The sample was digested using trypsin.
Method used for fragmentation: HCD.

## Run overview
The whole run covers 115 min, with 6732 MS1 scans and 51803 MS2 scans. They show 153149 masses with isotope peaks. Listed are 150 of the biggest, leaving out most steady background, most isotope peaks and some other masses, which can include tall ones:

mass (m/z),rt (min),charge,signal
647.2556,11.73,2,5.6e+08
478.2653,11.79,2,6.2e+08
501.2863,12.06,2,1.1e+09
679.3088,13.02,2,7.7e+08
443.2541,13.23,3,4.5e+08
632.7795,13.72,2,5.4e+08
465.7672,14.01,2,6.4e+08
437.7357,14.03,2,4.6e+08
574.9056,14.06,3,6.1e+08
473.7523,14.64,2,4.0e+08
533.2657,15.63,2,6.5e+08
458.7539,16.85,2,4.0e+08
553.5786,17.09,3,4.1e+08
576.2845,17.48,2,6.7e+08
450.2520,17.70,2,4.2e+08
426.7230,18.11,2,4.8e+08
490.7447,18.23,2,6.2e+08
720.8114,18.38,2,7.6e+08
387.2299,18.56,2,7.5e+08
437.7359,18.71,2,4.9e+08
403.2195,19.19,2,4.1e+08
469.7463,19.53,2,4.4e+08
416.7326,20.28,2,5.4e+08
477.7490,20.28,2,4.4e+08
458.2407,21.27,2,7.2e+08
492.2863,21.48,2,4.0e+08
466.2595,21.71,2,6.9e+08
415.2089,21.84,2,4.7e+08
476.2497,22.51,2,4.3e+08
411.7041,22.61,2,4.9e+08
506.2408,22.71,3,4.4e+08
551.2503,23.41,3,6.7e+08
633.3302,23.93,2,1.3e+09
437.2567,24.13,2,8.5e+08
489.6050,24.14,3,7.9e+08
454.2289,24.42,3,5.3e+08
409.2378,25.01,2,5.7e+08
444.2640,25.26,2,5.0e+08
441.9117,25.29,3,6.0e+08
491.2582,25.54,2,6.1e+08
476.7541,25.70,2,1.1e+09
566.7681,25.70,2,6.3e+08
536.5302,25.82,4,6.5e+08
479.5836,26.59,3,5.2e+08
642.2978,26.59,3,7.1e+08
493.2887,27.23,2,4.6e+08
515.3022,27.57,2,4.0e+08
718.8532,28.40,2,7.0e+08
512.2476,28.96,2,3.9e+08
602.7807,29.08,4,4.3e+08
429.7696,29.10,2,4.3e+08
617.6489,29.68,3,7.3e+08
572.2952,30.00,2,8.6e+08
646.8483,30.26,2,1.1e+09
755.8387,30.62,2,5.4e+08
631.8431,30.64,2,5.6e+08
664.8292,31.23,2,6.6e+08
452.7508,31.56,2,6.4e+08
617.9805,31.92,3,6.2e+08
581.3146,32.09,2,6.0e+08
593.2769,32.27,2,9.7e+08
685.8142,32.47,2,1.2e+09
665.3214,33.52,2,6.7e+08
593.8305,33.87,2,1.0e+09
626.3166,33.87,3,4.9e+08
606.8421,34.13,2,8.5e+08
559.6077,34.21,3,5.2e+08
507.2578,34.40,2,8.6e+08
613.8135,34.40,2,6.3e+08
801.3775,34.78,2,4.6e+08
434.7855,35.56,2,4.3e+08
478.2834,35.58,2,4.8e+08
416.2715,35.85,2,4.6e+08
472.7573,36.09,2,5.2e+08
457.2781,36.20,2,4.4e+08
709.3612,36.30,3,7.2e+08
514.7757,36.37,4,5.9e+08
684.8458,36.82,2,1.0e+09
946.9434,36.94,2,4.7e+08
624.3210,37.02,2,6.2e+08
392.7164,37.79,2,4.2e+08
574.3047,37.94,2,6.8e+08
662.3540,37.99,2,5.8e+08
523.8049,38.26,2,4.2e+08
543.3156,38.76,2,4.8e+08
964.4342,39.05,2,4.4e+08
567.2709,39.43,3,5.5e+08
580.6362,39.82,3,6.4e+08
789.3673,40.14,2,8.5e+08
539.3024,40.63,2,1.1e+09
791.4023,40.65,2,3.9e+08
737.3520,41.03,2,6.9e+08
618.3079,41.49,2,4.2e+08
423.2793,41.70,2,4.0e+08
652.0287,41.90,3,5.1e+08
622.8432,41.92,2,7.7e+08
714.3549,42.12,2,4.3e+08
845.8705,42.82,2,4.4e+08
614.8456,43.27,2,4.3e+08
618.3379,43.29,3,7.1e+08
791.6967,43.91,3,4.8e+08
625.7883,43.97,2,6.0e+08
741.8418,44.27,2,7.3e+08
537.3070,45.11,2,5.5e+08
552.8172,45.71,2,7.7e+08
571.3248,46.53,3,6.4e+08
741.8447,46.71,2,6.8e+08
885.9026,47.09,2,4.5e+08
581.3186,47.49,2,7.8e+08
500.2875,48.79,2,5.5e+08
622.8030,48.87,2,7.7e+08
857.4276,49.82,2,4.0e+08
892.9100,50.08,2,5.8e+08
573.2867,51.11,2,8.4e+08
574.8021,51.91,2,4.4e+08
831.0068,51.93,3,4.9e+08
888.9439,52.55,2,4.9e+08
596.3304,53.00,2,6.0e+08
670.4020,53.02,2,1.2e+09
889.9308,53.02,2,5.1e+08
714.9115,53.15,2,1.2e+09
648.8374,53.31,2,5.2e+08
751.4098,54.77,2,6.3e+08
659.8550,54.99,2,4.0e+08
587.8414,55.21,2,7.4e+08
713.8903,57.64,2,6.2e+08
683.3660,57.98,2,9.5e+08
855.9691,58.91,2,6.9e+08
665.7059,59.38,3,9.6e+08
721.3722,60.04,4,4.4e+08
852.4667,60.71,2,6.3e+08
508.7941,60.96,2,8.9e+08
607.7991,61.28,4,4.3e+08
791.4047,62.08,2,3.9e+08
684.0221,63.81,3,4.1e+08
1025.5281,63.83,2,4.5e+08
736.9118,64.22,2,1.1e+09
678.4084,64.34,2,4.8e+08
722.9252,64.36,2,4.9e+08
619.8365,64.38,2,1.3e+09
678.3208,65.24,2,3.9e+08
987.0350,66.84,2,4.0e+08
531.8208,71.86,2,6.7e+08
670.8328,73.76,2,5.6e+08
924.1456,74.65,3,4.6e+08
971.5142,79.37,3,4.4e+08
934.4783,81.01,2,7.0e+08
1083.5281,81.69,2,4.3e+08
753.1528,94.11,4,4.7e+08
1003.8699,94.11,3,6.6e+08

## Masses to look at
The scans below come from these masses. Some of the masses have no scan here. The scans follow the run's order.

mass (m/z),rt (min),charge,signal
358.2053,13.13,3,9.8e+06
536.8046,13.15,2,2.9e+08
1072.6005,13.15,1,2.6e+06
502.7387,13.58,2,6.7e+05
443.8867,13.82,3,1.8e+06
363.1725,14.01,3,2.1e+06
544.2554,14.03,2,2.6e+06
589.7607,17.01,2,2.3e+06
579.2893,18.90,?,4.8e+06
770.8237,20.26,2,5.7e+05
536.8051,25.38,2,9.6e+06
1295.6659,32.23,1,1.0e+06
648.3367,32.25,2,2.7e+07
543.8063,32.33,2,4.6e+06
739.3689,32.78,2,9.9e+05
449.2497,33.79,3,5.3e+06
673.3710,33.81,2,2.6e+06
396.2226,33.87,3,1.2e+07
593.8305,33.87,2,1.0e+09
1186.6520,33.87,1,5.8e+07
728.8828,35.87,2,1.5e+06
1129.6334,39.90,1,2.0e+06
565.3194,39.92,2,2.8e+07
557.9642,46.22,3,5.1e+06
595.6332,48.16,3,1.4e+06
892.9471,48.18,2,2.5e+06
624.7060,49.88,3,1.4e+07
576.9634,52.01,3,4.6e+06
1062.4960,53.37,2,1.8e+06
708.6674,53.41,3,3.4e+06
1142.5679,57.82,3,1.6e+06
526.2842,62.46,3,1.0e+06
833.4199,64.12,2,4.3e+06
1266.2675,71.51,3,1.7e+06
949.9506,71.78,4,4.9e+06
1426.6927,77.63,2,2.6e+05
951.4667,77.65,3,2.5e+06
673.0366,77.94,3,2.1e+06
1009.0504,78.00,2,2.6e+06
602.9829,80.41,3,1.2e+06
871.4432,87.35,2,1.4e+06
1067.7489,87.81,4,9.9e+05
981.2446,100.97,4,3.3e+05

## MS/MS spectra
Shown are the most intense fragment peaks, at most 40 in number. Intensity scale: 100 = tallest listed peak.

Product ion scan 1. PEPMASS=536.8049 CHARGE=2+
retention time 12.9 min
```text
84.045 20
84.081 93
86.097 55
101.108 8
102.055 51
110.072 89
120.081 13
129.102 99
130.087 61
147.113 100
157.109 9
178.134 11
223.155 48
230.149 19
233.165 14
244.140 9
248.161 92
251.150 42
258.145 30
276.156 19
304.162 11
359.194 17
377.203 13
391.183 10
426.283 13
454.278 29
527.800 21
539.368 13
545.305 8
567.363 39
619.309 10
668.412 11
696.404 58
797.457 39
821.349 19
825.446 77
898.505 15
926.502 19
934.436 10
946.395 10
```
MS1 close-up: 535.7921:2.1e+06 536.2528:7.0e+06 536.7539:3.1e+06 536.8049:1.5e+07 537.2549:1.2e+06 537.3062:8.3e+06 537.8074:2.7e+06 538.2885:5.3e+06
Hits:
1. RSPILEETK, 99%
Peak annotations: 84.045 E-H2O immonium, 84.081 K-NH3 immonium, 86.097 L/I immonium, 101.108 K immonium, 102.055 E immonium, 129.102 y1-H2O, 130.087 y1-NH3, 147.113 y1, 230.149 y2-H2O, 244.140 b2, 248.161 y2, 359.194 y3-H2O, 377.203 y3, 426.283 a4, 454.278 b4, 527.800 parent-H2O^2, 539.368 a5, 567.363 b5, 668.412 a6, 696.404 b6, 797.457 a7, 825.446 b7, 898.505 a8, 926.502 b8

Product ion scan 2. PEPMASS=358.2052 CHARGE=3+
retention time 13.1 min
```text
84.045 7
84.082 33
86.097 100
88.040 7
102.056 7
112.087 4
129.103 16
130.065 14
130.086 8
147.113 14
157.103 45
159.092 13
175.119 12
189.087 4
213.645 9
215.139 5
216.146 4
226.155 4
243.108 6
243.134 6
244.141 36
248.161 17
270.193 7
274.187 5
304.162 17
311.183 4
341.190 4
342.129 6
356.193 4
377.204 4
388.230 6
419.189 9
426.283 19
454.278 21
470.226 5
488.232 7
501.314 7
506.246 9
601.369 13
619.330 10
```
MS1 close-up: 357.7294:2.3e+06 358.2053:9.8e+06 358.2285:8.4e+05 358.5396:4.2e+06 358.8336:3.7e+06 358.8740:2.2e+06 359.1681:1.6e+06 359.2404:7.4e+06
Same neutral mass as scan 1, at another charge and at about the same time. Recurring here: scan 1's b2, b4, y1, y2 and y3.
Hits:
1. RSPILEETK, 99%
Peak annotations: 84.045 E-H2O immonium, 84.082 K-NH3 immonium, 86.097 L/I immonium, 102.056 E immonium, 112.087 R-NH3 immonium, 129.103 y1-H2O, 130.086 y1-NH3, 147.113 y1, 215.139 int LE-CO, 216.146 a2, 243.134 int LE, 244.141 b2, 248.161 y2, 341.190 b3, 377.204 y3, 426.283 a4, 454.278 b4, 488.232 y4-H2O, 506.246 y4, 619.330 y5

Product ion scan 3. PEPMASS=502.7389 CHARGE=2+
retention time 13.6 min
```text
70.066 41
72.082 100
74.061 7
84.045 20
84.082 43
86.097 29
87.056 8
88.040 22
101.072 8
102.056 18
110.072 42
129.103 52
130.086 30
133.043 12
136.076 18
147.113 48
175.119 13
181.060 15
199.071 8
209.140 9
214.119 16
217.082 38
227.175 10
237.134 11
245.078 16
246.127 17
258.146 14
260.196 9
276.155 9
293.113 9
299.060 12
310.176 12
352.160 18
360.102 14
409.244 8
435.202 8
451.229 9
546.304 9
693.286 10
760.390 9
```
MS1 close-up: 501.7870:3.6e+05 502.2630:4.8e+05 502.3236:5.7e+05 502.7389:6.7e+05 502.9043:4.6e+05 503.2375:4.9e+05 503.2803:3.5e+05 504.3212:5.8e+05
Hits:
1. DEDVHVYK, 99%
Peak annotations: 72.082 V immonium, 84.045 E-H2O immonium, 84.082 K-NH3 immonium, 88.040 a1, 102.056 E immonium, 110.072 H immonium, 129.103 y1-H2O, 130.086 y1-NH3, 136.076 Y immonium, 147.113 y1, 209.140 int VH-CO, 217.082 a2, 237.134 int VH, 245.078 b2, 310.176 y2, 352.160 int DVH, 360.102 b3, 409.244 y3, 451.229 int DVHV, 546.304 y4, 760.390 y6

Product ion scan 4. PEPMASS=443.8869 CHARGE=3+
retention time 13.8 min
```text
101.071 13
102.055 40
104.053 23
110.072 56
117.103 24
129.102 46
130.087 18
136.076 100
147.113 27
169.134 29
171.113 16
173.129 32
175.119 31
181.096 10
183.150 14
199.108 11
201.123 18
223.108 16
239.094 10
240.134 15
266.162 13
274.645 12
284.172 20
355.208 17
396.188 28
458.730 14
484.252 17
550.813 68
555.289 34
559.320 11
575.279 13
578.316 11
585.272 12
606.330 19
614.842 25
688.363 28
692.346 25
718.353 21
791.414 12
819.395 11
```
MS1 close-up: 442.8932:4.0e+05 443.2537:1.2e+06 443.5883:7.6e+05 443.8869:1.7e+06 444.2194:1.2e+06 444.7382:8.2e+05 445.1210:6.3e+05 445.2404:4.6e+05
Hits:
1. QGVEPTYAEAHK, 99%
Peak annotations: 101.071 a1, 102.055 E immonium, 110.072 H immonium, 129.102 y1-H2O, 130.087 y1-NH3, 136.076 Y immonium, 147.113 y1, 266.162 y2-H2O, 284.172 y2, 355.208 y3, 396.188 b4-H2O, 458.730 y8^2, 484.252 y4, 555.289 y5, 718.353 y6, 819.395 y7

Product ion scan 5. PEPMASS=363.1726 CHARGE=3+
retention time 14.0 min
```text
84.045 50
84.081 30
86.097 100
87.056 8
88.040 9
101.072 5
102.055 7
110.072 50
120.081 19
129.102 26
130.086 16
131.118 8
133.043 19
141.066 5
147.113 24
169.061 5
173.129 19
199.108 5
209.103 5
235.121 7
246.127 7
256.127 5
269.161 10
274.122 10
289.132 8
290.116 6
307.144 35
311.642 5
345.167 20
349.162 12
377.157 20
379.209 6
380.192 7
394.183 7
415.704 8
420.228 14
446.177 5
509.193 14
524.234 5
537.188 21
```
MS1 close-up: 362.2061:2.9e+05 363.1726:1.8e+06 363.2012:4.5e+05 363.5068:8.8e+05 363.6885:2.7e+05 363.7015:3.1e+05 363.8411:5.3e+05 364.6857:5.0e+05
Hits:
1. EGAHC[Carbamidomethyl]LLC[Carbamidomethyl]K, 99%
Peak annotations: 84.045 E-H2O immonium, 84.081 K-NH3 immonium, 86.097 L/I immonium, 102.055 a1, 110.072 H immonium, 129.102 y1-H2O, 130.086 y1-NH3, 133.043 C(cam) immonium, 147.113 y1, 169.061 b2-H2O, 209.103 int AH, 246.127 int C[Carbamidomethyl]L-CO, 274.122 int C[Carbamidomethyl]L, 289.132 y2-H2O, 290.116 y2-NH3, 307.144 y2, 377.157 b4-H2O, 415.704 y6^2, 420.228 y3, 537.188 b5-H2O

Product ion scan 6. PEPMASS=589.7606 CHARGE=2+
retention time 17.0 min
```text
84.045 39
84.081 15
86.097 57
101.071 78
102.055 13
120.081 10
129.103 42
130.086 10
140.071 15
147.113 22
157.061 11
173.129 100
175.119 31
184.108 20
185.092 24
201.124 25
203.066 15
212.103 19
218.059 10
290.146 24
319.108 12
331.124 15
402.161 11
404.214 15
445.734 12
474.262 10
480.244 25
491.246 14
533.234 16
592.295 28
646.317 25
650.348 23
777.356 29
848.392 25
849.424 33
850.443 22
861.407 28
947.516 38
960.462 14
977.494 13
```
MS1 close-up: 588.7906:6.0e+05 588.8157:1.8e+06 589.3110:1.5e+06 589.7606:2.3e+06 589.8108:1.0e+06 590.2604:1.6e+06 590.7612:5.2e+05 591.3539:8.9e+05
Hits:
1. SDQAMLQDDR, 99%
Peak annotations: 84.045 Q-NH3 immonium, 86.097 L/I immonium, 101.071 Q immonium, 175.119 y1, 203.066 b2, 290.146 y2, 331.124 b3, 402.161 b4, 533.234 y4, 646.317 y5, 777.356 y6, 848.392 y7

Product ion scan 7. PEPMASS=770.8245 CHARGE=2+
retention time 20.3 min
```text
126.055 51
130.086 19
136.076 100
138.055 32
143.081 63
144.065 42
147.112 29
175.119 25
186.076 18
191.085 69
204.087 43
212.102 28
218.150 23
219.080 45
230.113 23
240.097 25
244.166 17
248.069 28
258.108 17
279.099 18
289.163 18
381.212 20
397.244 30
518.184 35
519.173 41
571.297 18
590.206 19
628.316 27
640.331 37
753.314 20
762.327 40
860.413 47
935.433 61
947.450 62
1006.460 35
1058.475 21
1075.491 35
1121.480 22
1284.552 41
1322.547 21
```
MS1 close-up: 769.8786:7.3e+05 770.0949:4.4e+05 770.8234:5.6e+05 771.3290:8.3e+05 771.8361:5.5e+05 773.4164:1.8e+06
Hits:
1. SMSC[Carbamidomethyl]QSGYSTAYAK, 99%
Peak annotations: 130.086 y1-NH3, 136.076 Y immonium, 147.112 y1, 191.085 a2, 218.150 y2, 219.080 b2, 381.212 y3, 640.331 y6, 860.413 y8, 947.450 y9, 1058.475 y10-NH3, 1075.491 y10, 1322.547 y12

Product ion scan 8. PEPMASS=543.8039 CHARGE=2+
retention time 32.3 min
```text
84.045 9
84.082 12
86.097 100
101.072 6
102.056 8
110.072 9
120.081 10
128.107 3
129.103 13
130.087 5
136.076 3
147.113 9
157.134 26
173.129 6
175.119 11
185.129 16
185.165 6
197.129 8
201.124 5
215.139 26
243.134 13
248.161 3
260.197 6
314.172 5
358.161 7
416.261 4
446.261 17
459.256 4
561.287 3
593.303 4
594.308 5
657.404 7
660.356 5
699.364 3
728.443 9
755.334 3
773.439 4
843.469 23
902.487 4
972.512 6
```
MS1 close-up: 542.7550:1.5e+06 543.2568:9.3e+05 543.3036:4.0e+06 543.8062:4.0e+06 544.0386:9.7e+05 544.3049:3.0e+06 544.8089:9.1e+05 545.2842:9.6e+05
Hits:
1. ALEIVDPTTK, 90%
Peak annotations: 84.045 E-H2O immonium, 84.082 K-NH3 immonium, 86.097 L/I immonium, 102.056 E immonium, 129.103 y1-H2O, 130.087 y1-NH3, 147.113 y1, 157.134 a2, 185.129 b2, 215.139 int LE-CO, 243.134 int LE, 248.161 y2, 314.172 b3, 446.261 y4, 561.287 y5, 660.356 y6, 773.439 y7, 902.487 y8

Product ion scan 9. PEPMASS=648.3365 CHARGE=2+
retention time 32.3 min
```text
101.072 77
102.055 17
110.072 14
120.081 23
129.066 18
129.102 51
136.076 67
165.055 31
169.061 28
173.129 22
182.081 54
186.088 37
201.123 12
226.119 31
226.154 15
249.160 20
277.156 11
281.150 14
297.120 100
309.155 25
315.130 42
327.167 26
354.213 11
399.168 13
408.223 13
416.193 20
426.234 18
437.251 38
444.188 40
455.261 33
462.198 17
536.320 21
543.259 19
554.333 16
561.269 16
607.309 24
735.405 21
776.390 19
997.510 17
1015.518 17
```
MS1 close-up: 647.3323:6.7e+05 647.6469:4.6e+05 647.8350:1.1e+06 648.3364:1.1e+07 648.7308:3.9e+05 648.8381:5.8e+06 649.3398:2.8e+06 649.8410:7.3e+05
Hits:
1. EGQFVKPQTVY, 99%
Peak annotations: 101.072 Q immonium, 102.055 a1, 120.081 F immonium, 136.076 Y immonium, 169.061 b2-H2O, 173.129 int TV-CO, 182.081 y1, 186.088 int GQ, 201.123 int TV, 226.119 int PQ, 226.154 int KP, 281.150 y2, 297.120 b3-H2O, 309.155 int PQT-H2O, 315.130 b3, 327.167 int PQT, 354.213 int KPQ, 426.234 int PQTV, 444.188 b4-H2O, 455.261 int KPQT, 462.198 b4, 543.259 b5-H2O, 561.269 b5, 607.309 y5, 735.405 y6, 997.510 b9-H2O, 1015.518 b9

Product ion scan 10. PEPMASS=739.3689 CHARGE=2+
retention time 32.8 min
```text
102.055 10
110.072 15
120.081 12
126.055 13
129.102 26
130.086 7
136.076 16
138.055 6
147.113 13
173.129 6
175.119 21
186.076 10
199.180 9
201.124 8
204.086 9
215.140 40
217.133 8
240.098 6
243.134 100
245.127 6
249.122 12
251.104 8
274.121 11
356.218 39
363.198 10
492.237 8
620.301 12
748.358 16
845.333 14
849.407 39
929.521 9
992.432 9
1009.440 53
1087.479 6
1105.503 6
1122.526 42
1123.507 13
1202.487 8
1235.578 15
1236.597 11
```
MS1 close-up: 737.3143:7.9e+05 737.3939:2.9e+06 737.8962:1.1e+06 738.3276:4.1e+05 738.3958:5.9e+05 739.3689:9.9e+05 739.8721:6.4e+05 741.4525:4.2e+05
Hits:
1. LEILC[Carbamidomethyl]TQQESTR, 99%
Peak annotations: 102.055 E immonium, 175.119 y1, 215.140 a2, 243.134 b2, 274.121 int LC[Carbamidomethyl], 356.218 b3, 363.198 y3, 492.237 y4, 620.301 y5, 748.358 y6, 849.407 y7, 1009.440 y8, 1105.503 y9-NH3, 1122.526 y9

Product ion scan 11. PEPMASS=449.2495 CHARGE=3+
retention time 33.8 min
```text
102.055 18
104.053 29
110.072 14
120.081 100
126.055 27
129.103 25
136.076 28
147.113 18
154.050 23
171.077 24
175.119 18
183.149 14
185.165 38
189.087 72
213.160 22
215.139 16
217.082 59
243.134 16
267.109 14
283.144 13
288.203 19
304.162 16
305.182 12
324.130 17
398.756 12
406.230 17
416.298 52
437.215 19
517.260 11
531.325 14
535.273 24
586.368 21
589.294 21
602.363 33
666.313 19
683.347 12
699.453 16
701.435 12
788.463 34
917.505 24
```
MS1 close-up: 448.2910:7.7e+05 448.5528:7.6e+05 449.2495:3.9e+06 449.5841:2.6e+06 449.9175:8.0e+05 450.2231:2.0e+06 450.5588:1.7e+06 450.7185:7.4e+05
Hits:
1. SEVLESVADIRK, 99%
Peak annotations: 102.055 E immonium, 129.103 y1-H2O, 147.113 y1, 189.087 a2, 217.082 b2, 416.298 y3, 531.325 y4, 602.363 y5, 701.435 y6, 788.463 y7, 917.505 y8
Probable co-eluting peptide: EHGLVFMETSAK [z=3] - 267.109 b2, 305.182 y3, 324.130 b3, 406.230 y4, 437.215 b4, 535.273 y5, 666.313 y6, 683.347 b6

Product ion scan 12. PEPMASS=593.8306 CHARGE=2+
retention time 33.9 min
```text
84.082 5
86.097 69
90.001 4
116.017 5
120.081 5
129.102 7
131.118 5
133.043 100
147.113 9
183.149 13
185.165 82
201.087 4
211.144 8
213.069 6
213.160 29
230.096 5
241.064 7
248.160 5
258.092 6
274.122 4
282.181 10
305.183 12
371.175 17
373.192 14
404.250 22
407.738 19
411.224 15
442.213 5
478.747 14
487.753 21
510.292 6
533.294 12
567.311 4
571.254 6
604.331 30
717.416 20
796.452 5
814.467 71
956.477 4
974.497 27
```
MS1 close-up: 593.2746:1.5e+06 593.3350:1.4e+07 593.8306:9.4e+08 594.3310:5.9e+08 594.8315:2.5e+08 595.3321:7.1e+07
Hits:
1. VIC[Carbamidomethyl]PIAEVGTK, 99%
Peak annotations: 84.082 K-NH3 immonium, 86.097 L/I immonium, 129.102 y1-H2O, 133.043 C(cam) immonium, 147.113 y1, 183.149 int PI-CO, 185.165 a2, 201.087 int AE, 211.144 int PI, 213.160 b2, 230.096 int C[Carbamidomethyl]P-CO, 248.160 y2, 258.092 int C[Carbamidomethyl]P, 274.122 int IC[Carbamidomethyl], 282.181 int PIA, 305.183 y3, 371.175 int IC[Carbamidomethyl]P, 373.192 b3, 404.250 y4, 407.738 y8^2, 411.224 int PIAE, 442.213 int C[Carbamidomethyl]PIA, 478.747 y9-H2O^2, 487.753 y9^2, 510.292 int PIAEV, 533.294 y5, 567.311 int PIAEVG, 604.331 y6, 717.416 y7, 796.452 y8-H2O, 814.467 y8, 974.497 y9

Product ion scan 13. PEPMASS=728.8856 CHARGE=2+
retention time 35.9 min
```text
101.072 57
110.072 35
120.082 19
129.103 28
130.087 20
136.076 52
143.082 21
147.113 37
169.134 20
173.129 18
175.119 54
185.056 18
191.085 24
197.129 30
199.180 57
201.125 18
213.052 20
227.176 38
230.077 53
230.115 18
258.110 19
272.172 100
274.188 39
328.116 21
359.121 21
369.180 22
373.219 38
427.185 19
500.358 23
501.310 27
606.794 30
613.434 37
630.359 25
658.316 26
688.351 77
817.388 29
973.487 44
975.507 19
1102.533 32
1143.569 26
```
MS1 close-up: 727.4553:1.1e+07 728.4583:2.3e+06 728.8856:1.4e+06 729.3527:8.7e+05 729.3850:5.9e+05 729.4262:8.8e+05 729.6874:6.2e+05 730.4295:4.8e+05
Hits:
1. LLQEGVEPSELDK, 90%
Peak annotations: 101.072 Q immonium, 129.103 y1-H2O, 130.087 y1-NH3, 147.113 y1, 199.180 a2, 227.176 b2, 606.794 y11-H2O^2, 688.351 y6, 817.388 y7, 973.487 y9, 1102.533 y10

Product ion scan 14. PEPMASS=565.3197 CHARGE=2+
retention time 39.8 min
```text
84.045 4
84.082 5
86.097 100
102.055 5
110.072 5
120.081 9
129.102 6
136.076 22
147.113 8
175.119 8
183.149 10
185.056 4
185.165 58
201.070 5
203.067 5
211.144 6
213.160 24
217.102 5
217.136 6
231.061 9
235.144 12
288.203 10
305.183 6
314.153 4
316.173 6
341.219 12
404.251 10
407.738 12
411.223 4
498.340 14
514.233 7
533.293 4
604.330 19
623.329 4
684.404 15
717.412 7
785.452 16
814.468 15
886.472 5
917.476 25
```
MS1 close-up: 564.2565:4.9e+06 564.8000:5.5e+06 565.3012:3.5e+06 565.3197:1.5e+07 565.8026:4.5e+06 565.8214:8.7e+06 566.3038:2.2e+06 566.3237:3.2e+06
Against scan 12, the neutral mass is about 57.02 Da lighter. Recurring here: scan 12's y1, y3, y4, y5, y6, y7, y8 and y8^2. Moved by the same mass: scan 12's b3 to 316.173, y9 to 917.476.
Hits:
1. VICPIAEVGTK, 99%
Peak annotations: 84.045 E-H2O immonium, 84.082 K-NH3 immonium, 86.097 L/I immonium, 102.055 E immonium, 129.102 y1-H2O, 147.113 y1, 183.149 int PI-CO, 185.165 a2, 201.070 int CP, 211.144 int PI, 213.160 b2, 217.102 int IC, 305.183 y3, 314.153 int ICP, 316.173 b3, 404.251 y4, 407.738 y8^2, 411.223 int PIAE, 533.293 y5, 604.330 y6, 717.412 y7, 814.468 y8, 917.476 y9

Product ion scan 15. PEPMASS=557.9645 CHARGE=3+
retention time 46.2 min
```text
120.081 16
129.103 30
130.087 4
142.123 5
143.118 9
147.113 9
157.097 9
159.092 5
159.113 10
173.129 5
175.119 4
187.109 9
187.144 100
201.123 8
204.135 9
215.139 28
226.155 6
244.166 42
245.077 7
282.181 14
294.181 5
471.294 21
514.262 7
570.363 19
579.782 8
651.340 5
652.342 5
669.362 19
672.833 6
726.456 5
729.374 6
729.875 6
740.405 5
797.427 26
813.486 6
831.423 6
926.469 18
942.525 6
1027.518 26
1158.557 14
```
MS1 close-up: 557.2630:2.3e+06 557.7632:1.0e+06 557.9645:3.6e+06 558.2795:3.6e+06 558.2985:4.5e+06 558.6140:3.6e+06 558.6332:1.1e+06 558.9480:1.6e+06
Hits:
1. TILSVMTEGAPRPDGK, 99%
Peak annotations: 129.103 y1-H2O, 130.087 y1-NH3, 147.113 y1, 173.129 int LS-CO, 187.109 y2-NH3, 187.144 a2, 201.123 int LS, 204.135 y2, 215.139 b2, 514.262 y10^2, 579.782 y11^2, 652.342 y6-NH3, 669.362 y6, 672.833 y13^2, 729.374 y14^2, 729.875 y14^2 isotope, 740.405 y7, 797.427 y8, 926.469 y9, 1027.518 y10, 1158.557 y11

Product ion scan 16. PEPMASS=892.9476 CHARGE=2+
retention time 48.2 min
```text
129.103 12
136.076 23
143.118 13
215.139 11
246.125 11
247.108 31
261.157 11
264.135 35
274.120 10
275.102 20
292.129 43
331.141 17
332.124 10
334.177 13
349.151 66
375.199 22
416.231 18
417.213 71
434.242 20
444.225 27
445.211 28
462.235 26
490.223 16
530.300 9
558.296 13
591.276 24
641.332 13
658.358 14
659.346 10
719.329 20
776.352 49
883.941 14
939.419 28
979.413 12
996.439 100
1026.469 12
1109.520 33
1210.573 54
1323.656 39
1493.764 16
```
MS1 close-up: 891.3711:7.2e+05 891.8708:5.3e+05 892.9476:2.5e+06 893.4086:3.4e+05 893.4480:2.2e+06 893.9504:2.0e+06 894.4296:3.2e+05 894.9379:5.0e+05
Hits:
1. QYGIITIGYGGATDNNK, 99%
Peak annotations: 129.103 y1-H2O, 136.076 Y immonium, 215.139 int IT, 261.157 y2, 264.135 a2, 274.120 b2-H2O, 275.102 b2-NH3, 292.129 b2, 331.141 b3-H2O, 332.124 b3-NH3, 334.177 int YGI, 349.151 b3, 375.199 y3, 434.242 a4, 444.225 b4-H2O, 445.211 b4-NH3, 462.235 b4, 490.223 y4, 558.296 b5-NH3, 591.276 y5, 658.358 b6-H2O, 659.346 b6-NH3, 719.329 y7, 776.352 y8, 883.941 parent-H2O^2, 939.419 y9, 979.413 y10-NH3, 996.439 y10, 1109.520 y11, 1210.573 y12, 1323.656 y13, 1493.764 y15

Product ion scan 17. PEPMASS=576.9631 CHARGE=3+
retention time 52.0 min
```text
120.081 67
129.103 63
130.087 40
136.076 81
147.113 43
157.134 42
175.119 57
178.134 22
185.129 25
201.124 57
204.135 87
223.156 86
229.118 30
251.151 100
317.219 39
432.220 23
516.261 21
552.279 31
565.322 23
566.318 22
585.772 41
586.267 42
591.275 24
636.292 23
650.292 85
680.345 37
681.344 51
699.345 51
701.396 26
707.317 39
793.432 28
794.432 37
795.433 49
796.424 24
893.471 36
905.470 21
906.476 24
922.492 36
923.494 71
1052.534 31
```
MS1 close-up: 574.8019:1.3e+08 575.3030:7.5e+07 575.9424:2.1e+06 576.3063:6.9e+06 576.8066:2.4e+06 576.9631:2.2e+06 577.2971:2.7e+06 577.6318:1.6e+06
Hits:
1. HLSDVFHGYNELLGK, 99%
Peak annotations: 120.081 F immonium, 129.103 y1-H2O, 130.087 y1-NH3, 136.076 Y immonium, 147.113 y1, 201.124 int LS, 204.135 y2, 223.156 a2, 251.151 b2, 317.219 y3, 552.279 b5, 585.772 b10^2, 650.292 b11^2, 699.345 b6, 893.471 y8

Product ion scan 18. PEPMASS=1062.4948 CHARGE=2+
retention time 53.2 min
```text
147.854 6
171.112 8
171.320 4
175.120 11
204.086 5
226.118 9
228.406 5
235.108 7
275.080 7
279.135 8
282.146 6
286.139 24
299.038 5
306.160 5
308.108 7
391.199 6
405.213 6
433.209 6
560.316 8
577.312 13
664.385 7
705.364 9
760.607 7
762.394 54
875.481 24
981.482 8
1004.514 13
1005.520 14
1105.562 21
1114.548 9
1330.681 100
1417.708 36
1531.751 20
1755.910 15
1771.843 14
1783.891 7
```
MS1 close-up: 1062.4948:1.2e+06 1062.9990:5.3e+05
Hits:
1. GLDFC[Carbamidomethyl]NSPQTEIGQGTIMR, 99%
Peak annotations: 171.112 b2, 175.120 y1, 226.118 int PQ, 275.080 int C[Carbamidomethyl]N, 286.139 b3, 306.160 y2, 308.108 int FC[Carbamidomethyl], 405.213 a4, 433.209 b4, 577.312 y5, 705.364 y6, 762.394 y7, 875.481 y8, 1004.514 y9, 1005.520 y9 isotope, 1105.562 y10, 1330.681 y12, 1417.708 y13, 1531.751 y14

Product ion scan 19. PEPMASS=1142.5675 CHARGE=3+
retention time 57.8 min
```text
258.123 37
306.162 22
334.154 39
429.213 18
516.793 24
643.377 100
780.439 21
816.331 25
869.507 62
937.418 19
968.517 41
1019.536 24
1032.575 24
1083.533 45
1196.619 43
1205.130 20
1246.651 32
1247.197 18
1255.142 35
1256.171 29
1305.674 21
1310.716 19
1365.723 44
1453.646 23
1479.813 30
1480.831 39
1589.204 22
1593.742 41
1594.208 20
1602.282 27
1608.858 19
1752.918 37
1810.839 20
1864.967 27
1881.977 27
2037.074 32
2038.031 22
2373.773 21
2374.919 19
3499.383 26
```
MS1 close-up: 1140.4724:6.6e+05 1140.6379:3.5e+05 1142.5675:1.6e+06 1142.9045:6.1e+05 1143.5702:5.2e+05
Hits:
1. AWNDSGNAVTSANVGVQGSEGLLLDTSHPASLQK with an M+2 precursor, 80%
2. AWNDSGNAVTSANVGVQ[Deamidated]GSEGLLLDTSHPASLQK with an M+1 precursor, 5%
The extra dalton could be deamidation or an isotope peak.
Peak annotations (best match): 258.123 b2, 643.377 y6, 780.439 y7, 816.331 b8, 968.517 y9, 1083.533 y10, 1196.619 y11, 1246.651 y25-NH3^2, 1255.142 y25^2, 1479.813 y14, 1608.858 y15, 1752.918 y17, 2037.074 y20

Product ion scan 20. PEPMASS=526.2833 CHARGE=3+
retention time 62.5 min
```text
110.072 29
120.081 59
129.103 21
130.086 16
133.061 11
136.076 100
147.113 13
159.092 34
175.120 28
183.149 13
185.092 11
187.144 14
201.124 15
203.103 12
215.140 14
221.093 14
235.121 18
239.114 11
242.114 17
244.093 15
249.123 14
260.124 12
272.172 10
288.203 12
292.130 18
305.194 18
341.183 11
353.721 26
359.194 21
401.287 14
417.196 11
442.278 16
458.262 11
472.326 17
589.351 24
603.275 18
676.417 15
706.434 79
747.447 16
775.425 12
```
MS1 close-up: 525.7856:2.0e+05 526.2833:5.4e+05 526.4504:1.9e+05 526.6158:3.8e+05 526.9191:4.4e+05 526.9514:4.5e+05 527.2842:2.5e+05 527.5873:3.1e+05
Hits:
1. ITSDLQQDFQLLR, 99%
Peak annotations: 120.081 F immonium, 175.120 y1, 187.144 a2, 215.140 b2, 288.203 y2, 401.287 y3, 417.196 b4, 676.417 y5

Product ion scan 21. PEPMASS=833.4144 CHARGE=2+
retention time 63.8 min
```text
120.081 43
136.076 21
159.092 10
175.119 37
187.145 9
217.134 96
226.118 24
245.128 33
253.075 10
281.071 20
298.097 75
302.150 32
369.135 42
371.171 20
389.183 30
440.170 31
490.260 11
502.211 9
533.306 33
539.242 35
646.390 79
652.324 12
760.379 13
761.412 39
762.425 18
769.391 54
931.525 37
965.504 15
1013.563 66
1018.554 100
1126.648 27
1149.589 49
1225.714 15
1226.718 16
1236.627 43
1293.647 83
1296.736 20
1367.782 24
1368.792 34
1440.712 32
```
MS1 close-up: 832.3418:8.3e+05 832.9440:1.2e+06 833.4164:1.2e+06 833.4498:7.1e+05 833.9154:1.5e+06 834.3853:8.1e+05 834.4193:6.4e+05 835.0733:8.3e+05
Hits: not identified

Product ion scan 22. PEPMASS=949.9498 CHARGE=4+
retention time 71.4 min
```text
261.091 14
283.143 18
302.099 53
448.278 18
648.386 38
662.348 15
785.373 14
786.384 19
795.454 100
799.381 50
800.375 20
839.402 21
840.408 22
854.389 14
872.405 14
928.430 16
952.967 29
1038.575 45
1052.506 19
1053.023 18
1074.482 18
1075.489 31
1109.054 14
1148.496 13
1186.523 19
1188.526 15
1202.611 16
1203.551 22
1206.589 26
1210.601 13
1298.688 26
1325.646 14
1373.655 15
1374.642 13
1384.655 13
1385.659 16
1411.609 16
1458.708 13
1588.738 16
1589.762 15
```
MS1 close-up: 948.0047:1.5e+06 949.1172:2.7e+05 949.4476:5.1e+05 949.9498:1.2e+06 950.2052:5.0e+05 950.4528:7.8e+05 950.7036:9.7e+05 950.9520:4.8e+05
Hits:
1. DGEVTMNSTNVETTTIAQPEHENPYGSVFGGFLVR, 90%
Peak annotations: 302.099 b3, 648.386 y6, 795.454 y7, 952.967 y17^2, 1038.575 y10, 1052.506 y19^2, 1109.054 y20^2, 1148.496 b11, 1298.688 y12

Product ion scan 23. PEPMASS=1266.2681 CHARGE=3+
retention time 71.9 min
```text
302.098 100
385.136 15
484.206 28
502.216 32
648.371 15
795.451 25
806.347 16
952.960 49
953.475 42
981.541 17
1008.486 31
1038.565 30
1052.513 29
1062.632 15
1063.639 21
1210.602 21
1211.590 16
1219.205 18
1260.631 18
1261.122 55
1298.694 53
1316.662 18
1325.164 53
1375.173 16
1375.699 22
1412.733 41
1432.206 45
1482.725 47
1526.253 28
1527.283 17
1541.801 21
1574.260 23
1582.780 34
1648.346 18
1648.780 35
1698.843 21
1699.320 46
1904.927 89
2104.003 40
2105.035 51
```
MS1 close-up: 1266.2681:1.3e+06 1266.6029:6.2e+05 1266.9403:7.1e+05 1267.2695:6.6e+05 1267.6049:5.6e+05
The same neutral mass as scan 22, in a different charge state and at about the same time. Recurring here: that scan's b3, y6, y7, y10, y12, y17^2 and y19^2.
Hits:
1. DGEVTMNSTNVETTTIAQPEHENPYGSVFGGFLVR, 90%
Peak annotations: 302.098 b3, 484.206 b5-H2O, 502.216 b5, 648.371 y6, 795.451 y7, 952.960 y17^2, 981.541 y9, 1008.486 y18-NH3^2, 1038.565 y10, 1052.513 y19^2, 1260.631 y23^2, 1298.694 y12, 1316.662 y24-NH3^2, 1325.164 y24^2, 1412.733 y13, 1541.801 y14, 1574.260 y29-NH3^2, 1582.780 y29^2, 1698.843 y31^2, 1904.927 y17, 2104.003 y19

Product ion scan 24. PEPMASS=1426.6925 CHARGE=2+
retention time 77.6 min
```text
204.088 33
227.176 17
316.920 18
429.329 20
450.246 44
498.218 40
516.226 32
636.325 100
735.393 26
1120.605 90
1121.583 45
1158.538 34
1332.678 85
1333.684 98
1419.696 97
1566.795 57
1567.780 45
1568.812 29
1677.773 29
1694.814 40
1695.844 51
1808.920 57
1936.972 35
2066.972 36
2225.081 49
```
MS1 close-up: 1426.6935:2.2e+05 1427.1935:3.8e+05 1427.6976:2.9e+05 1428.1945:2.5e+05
Hits:
1. ISEGEISAEELQFSPDGNTLVWFQR, 90%
Peak annotations: 450.246 y3, 498.218 b5-H2O, 516.226 b5, 636.325 y4, 735.393 y5, 1120.605 y9, 1158.538 b11, 1332.678 y11, 1333.684 y11 isotope, 1419.696 y12, 1566.795 y13, 1677.773 y14-NH3, 1694.814 y14, 1936.972 y16

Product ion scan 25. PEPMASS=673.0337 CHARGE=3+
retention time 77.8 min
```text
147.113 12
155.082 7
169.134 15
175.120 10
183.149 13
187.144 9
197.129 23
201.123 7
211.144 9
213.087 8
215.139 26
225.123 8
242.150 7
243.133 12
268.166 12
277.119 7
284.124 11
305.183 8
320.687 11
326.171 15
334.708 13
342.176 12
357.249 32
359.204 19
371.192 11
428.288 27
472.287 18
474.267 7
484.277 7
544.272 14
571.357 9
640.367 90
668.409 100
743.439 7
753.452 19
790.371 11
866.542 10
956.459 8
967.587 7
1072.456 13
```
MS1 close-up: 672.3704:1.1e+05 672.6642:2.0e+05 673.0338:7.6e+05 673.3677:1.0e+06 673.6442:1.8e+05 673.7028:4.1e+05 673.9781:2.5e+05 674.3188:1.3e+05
Hits:
1. EITPGLFEYTLIPDAPIK, 90%
Peak annotations: 147.113 y1, 155.082 int PG, 183.149 int IP-CO, 211.144 int IP, 213.087 int PD, 215.139 a2, 225.123 b2-H2O, 243.133 b2, 268.166 int PGL, 277.119 int FE, 284.124 int PDA, 320.687 y6^2, 326.171 b3-H2O, 357.249 y3, 428.288 y4, 640.367 y6, 753.452 y7, 866.542 y8, 967.587 y9
Probable co-eluting peptide: IQEILEDDFFVPVIPSR [z=3] - 175.120 y1, 242.150 b2, 359.204 y3, 371.192 b3, 472.287 y4, 484.277 b4, 571.357 y5, 668.409 y6, 956.459 b8

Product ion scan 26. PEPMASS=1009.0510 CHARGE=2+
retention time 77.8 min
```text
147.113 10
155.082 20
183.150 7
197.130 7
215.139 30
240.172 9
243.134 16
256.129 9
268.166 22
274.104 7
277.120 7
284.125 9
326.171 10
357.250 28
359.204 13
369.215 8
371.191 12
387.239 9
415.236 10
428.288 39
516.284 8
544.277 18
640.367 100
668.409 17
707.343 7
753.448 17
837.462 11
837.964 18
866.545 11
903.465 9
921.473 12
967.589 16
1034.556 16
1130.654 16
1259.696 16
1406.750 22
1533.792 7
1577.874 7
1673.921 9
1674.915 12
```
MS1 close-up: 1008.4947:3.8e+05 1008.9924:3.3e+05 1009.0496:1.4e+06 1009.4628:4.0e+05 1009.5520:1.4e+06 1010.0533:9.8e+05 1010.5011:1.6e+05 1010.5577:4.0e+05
The same neutral mass as scan 25, at another charge and at about the same time. The peaks in common include that scan's b2, y1, y3, y4, y6, y7, y8 and y9.
Hits:
1. EITPGLFEYTLIPDAPIK, 99%
Peak annotations: 147.113 y1, 155.082 int PG, 215.139 a2, 243.134 b2, 256.129 int TPG, 268.166 int PGL, 277.120 int FE, 284.125 int PDA, 326.171 b3-H2O, 357.250 y3, 369.215 int ITPG, 415.236 int PGLF, 428.288 y4, 544.277 int PGLFE, 640.367 y6, 707.343 int PGLFEY, 753.448 y7, 837.462 y15^2, 837.964 y15^2 isotope, 866.545 y8, 967.589 y9, 1130.654 y10, 1259.696 y11, 1406.750 y12, 1673.921 y15, 1674.915 y15 isotope
Probable co-eluting peptide: IQEILEDDFFVPVIPSR [z=2] - 359.204 y3, 371.191 b3, 668.409 y6, 1533.792 y13

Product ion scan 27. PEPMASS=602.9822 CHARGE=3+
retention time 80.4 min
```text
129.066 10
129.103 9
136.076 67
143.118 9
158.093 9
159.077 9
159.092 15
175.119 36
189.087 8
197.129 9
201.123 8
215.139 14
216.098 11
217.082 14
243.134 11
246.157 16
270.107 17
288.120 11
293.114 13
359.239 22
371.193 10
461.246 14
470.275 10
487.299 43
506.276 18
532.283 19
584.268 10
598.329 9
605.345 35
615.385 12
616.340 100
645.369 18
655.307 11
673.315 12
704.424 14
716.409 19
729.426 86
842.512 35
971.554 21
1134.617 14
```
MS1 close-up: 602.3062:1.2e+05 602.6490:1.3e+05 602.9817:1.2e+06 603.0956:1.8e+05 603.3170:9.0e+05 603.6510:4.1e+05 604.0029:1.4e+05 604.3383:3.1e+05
Hits:
1. ASEVNTAYEIIEQLAR, 99%
Peak annotations: 136.076 Y immonium, 158.093 y1-NH3, 159.077 b2, 175.119 y1, 189.087 int SE-CO, 215.139 int EI-CO, 216.098 int NT, 217.082 int SE, 243.134 int EI, 246.157 y2, 270.107 b3-H2O, 288.120 b3, 293.114 int YE, 359.239 y3, 371.193 int IEQ, 470.275 y4-NH3, 487.299 y4, 584.268 b6-H2O, 598.329 y5-H2O, 616.340 y5, 655.307 b7-H2O, 673.315 b7, 729.426 y6, 842.512 y7, 971.554 y8, 1134.617 y9

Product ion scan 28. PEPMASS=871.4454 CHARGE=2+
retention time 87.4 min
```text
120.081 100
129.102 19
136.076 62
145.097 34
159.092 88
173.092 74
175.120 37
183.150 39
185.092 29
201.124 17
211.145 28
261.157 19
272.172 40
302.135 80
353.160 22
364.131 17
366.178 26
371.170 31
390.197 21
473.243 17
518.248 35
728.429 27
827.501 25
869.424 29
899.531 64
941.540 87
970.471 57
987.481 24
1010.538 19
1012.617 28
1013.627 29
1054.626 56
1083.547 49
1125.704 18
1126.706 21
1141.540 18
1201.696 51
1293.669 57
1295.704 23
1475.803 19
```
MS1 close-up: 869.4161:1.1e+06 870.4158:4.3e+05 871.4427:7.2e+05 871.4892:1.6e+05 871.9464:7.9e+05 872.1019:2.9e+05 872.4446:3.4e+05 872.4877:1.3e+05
Hits:
1. TAEFPILTGFFQNEK, 99%
Peak annotations: 120.081 F immonium, 129.102 y1-H2O, 145.097 a2, 173.092 b2, 302.135 b3, 390.197 y3, 518.248 y4, 869.424 y7, 970.471 y8, 1083.547 y9, 1293.669 y11

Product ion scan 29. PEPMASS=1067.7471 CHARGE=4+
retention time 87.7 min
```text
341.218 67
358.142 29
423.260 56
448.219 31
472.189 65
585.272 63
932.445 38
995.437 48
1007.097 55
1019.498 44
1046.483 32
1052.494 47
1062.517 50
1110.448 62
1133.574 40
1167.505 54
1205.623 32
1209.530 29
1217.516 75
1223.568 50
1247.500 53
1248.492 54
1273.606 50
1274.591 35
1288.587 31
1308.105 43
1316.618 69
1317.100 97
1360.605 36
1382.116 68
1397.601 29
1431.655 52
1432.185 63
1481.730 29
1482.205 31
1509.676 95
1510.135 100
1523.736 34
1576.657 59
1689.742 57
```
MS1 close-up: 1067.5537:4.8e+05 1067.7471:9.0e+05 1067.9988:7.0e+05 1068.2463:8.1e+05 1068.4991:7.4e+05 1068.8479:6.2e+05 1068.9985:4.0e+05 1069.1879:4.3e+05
Hits:
1. ALSFVANSFGGVVPEMNLTNDDAEVLSEIHNEC[Carbamidomethyl]MQWDK with an M+1 precursor, 50%
2. ALSFVAN[Deamidated]SFGGVVPEMNLTNDDAEVLSEIHNEC[Carbamidomethyl]MQWDK, 5%
The extra dalton could be deamidation or an isotope peak.
Peak annotations (best match): 358.142 int PEM, 448.219 y3, 472.189 int PEMN, 585.272 int PEMNL, 1110.448 y8, 1133.574 b12-NH3, 1217.516 y20^2, 1247.500 y9, 1509.676 y25^2, 1576.657 y12, 1689.742 y13

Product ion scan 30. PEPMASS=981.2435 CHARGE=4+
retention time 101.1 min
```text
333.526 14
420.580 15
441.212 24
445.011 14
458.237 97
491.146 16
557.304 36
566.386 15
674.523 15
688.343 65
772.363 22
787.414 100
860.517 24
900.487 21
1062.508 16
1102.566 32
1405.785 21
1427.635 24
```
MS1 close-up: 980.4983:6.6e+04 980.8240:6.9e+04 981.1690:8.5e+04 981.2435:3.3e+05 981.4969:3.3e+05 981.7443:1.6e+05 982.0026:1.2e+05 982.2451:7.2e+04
Hits:
1. WLQQTDPSQEMTFIQNANAGALAGVFTTIVMVPGER with an M+1 precursor, 55%
Peak annotations: 441.212 y4-NH3, 458.237 y4, 557.304 y5, 688.343 y6, 772.363 b6, 787.414 y7, 900.487 y8, 1427.635 b12-H2O

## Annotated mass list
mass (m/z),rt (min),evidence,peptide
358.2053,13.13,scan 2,RSPILEETK
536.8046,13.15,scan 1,RSPILEETK
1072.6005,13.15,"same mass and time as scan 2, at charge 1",RSPILEETK
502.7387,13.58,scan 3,DEDVHVYK
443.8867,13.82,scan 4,QGVEPTYAEAHK
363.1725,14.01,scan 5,EGAHC[Carbamidomethyl]LLC[Carbamidomethyl]K
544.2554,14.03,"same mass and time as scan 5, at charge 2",EGAHC[Carbamidomethyl]LLC[Carbamidomethyl]K
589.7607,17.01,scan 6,SDQAMLQDDR
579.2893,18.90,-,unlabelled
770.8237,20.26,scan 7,SMSC[Carbamidomethyl]QSGYSTAYAK
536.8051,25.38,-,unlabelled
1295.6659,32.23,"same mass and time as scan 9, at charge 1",EGQFVKPQTVY
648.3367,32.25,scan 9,EGQFVKPQTVY
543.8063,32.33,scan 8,ALEIVDPTTK
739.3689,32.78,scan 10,LEILC[Carbamidomethyl]TQQESTR
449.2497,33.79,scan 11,SEVLESVADIRK
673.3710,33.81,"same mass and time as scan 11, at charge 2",SEVLESVADIRK
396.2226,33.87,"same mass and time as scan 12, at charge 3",VIC[Carbamidomethyl]PIAEVGTK
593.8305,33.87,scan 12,VIC[Carbamidomethyl]PIAEVGTK
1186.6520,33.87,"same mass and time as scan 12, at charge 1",VIC[Carbamidomethyl]PIAEVGTK
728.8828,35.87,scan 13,LLQEGVEPSELDK
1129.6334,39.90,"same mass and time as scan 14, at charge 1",VICPIAEVGTK
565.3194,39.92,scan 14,VICPIAEVGTK
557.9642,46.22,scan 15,TILSVMTEGAPRPDGK
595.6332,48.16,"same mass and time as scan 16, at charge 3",QYGIITIGYGGATDNNK
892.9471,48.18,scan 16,QYGIITIGYGGATDNNK
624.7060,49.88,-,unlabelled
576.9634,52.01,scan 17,HLSDVFHGYNELLGK
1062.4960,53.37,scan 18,GLDFC[Carbamidomethyl]NSPQTEIGQGTIMR
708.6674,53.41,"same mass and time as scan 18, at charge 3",GLDFC[Carbamidomethyl]NSPQTEIGQGTIMR
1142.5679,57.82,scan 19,AWNDSGNAVTSANVGVQGSEGLLLDTSHPASLQK with an M+2 precursor (uncertain)
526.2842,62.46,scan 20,ITSDLQQDFQLLR
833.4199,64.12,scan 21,unlabelled
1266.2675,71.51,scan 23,DGEVTMNSTNVETTTIAQPEHENPYGSVFGGFLVR
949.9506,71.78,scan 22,DGEVTMNSTNVETTTIAQPEHENPYGSVFGGFLVR
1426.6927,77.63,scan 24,ISEGEISAEELQFSPDGNTLVWFQR
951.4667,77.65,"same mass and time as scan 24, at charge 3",ISEGEISAEELQFSPDGNTLVWFQR
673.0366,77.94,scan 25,EITPGLFEYTLIPDAPIK
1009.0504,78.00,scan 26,EITPGLFEYTLIPDAPIK
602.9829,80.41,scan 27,ASEVNTAYEIIEQLAR
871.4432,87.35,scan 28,TAEFPILTGFFQNEK
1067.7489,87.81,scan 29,ALSFVANSFGGVVPEMNLTNDDAEVLSEIHNEC[Carbamidomethyl]MQWDK with an M+1 precursor (uncertain)
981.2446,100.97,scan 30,WLQQTDPSQEMTFIQNANAGALAGVFTTIVMVPGER with an M+1 precursor (uncertain)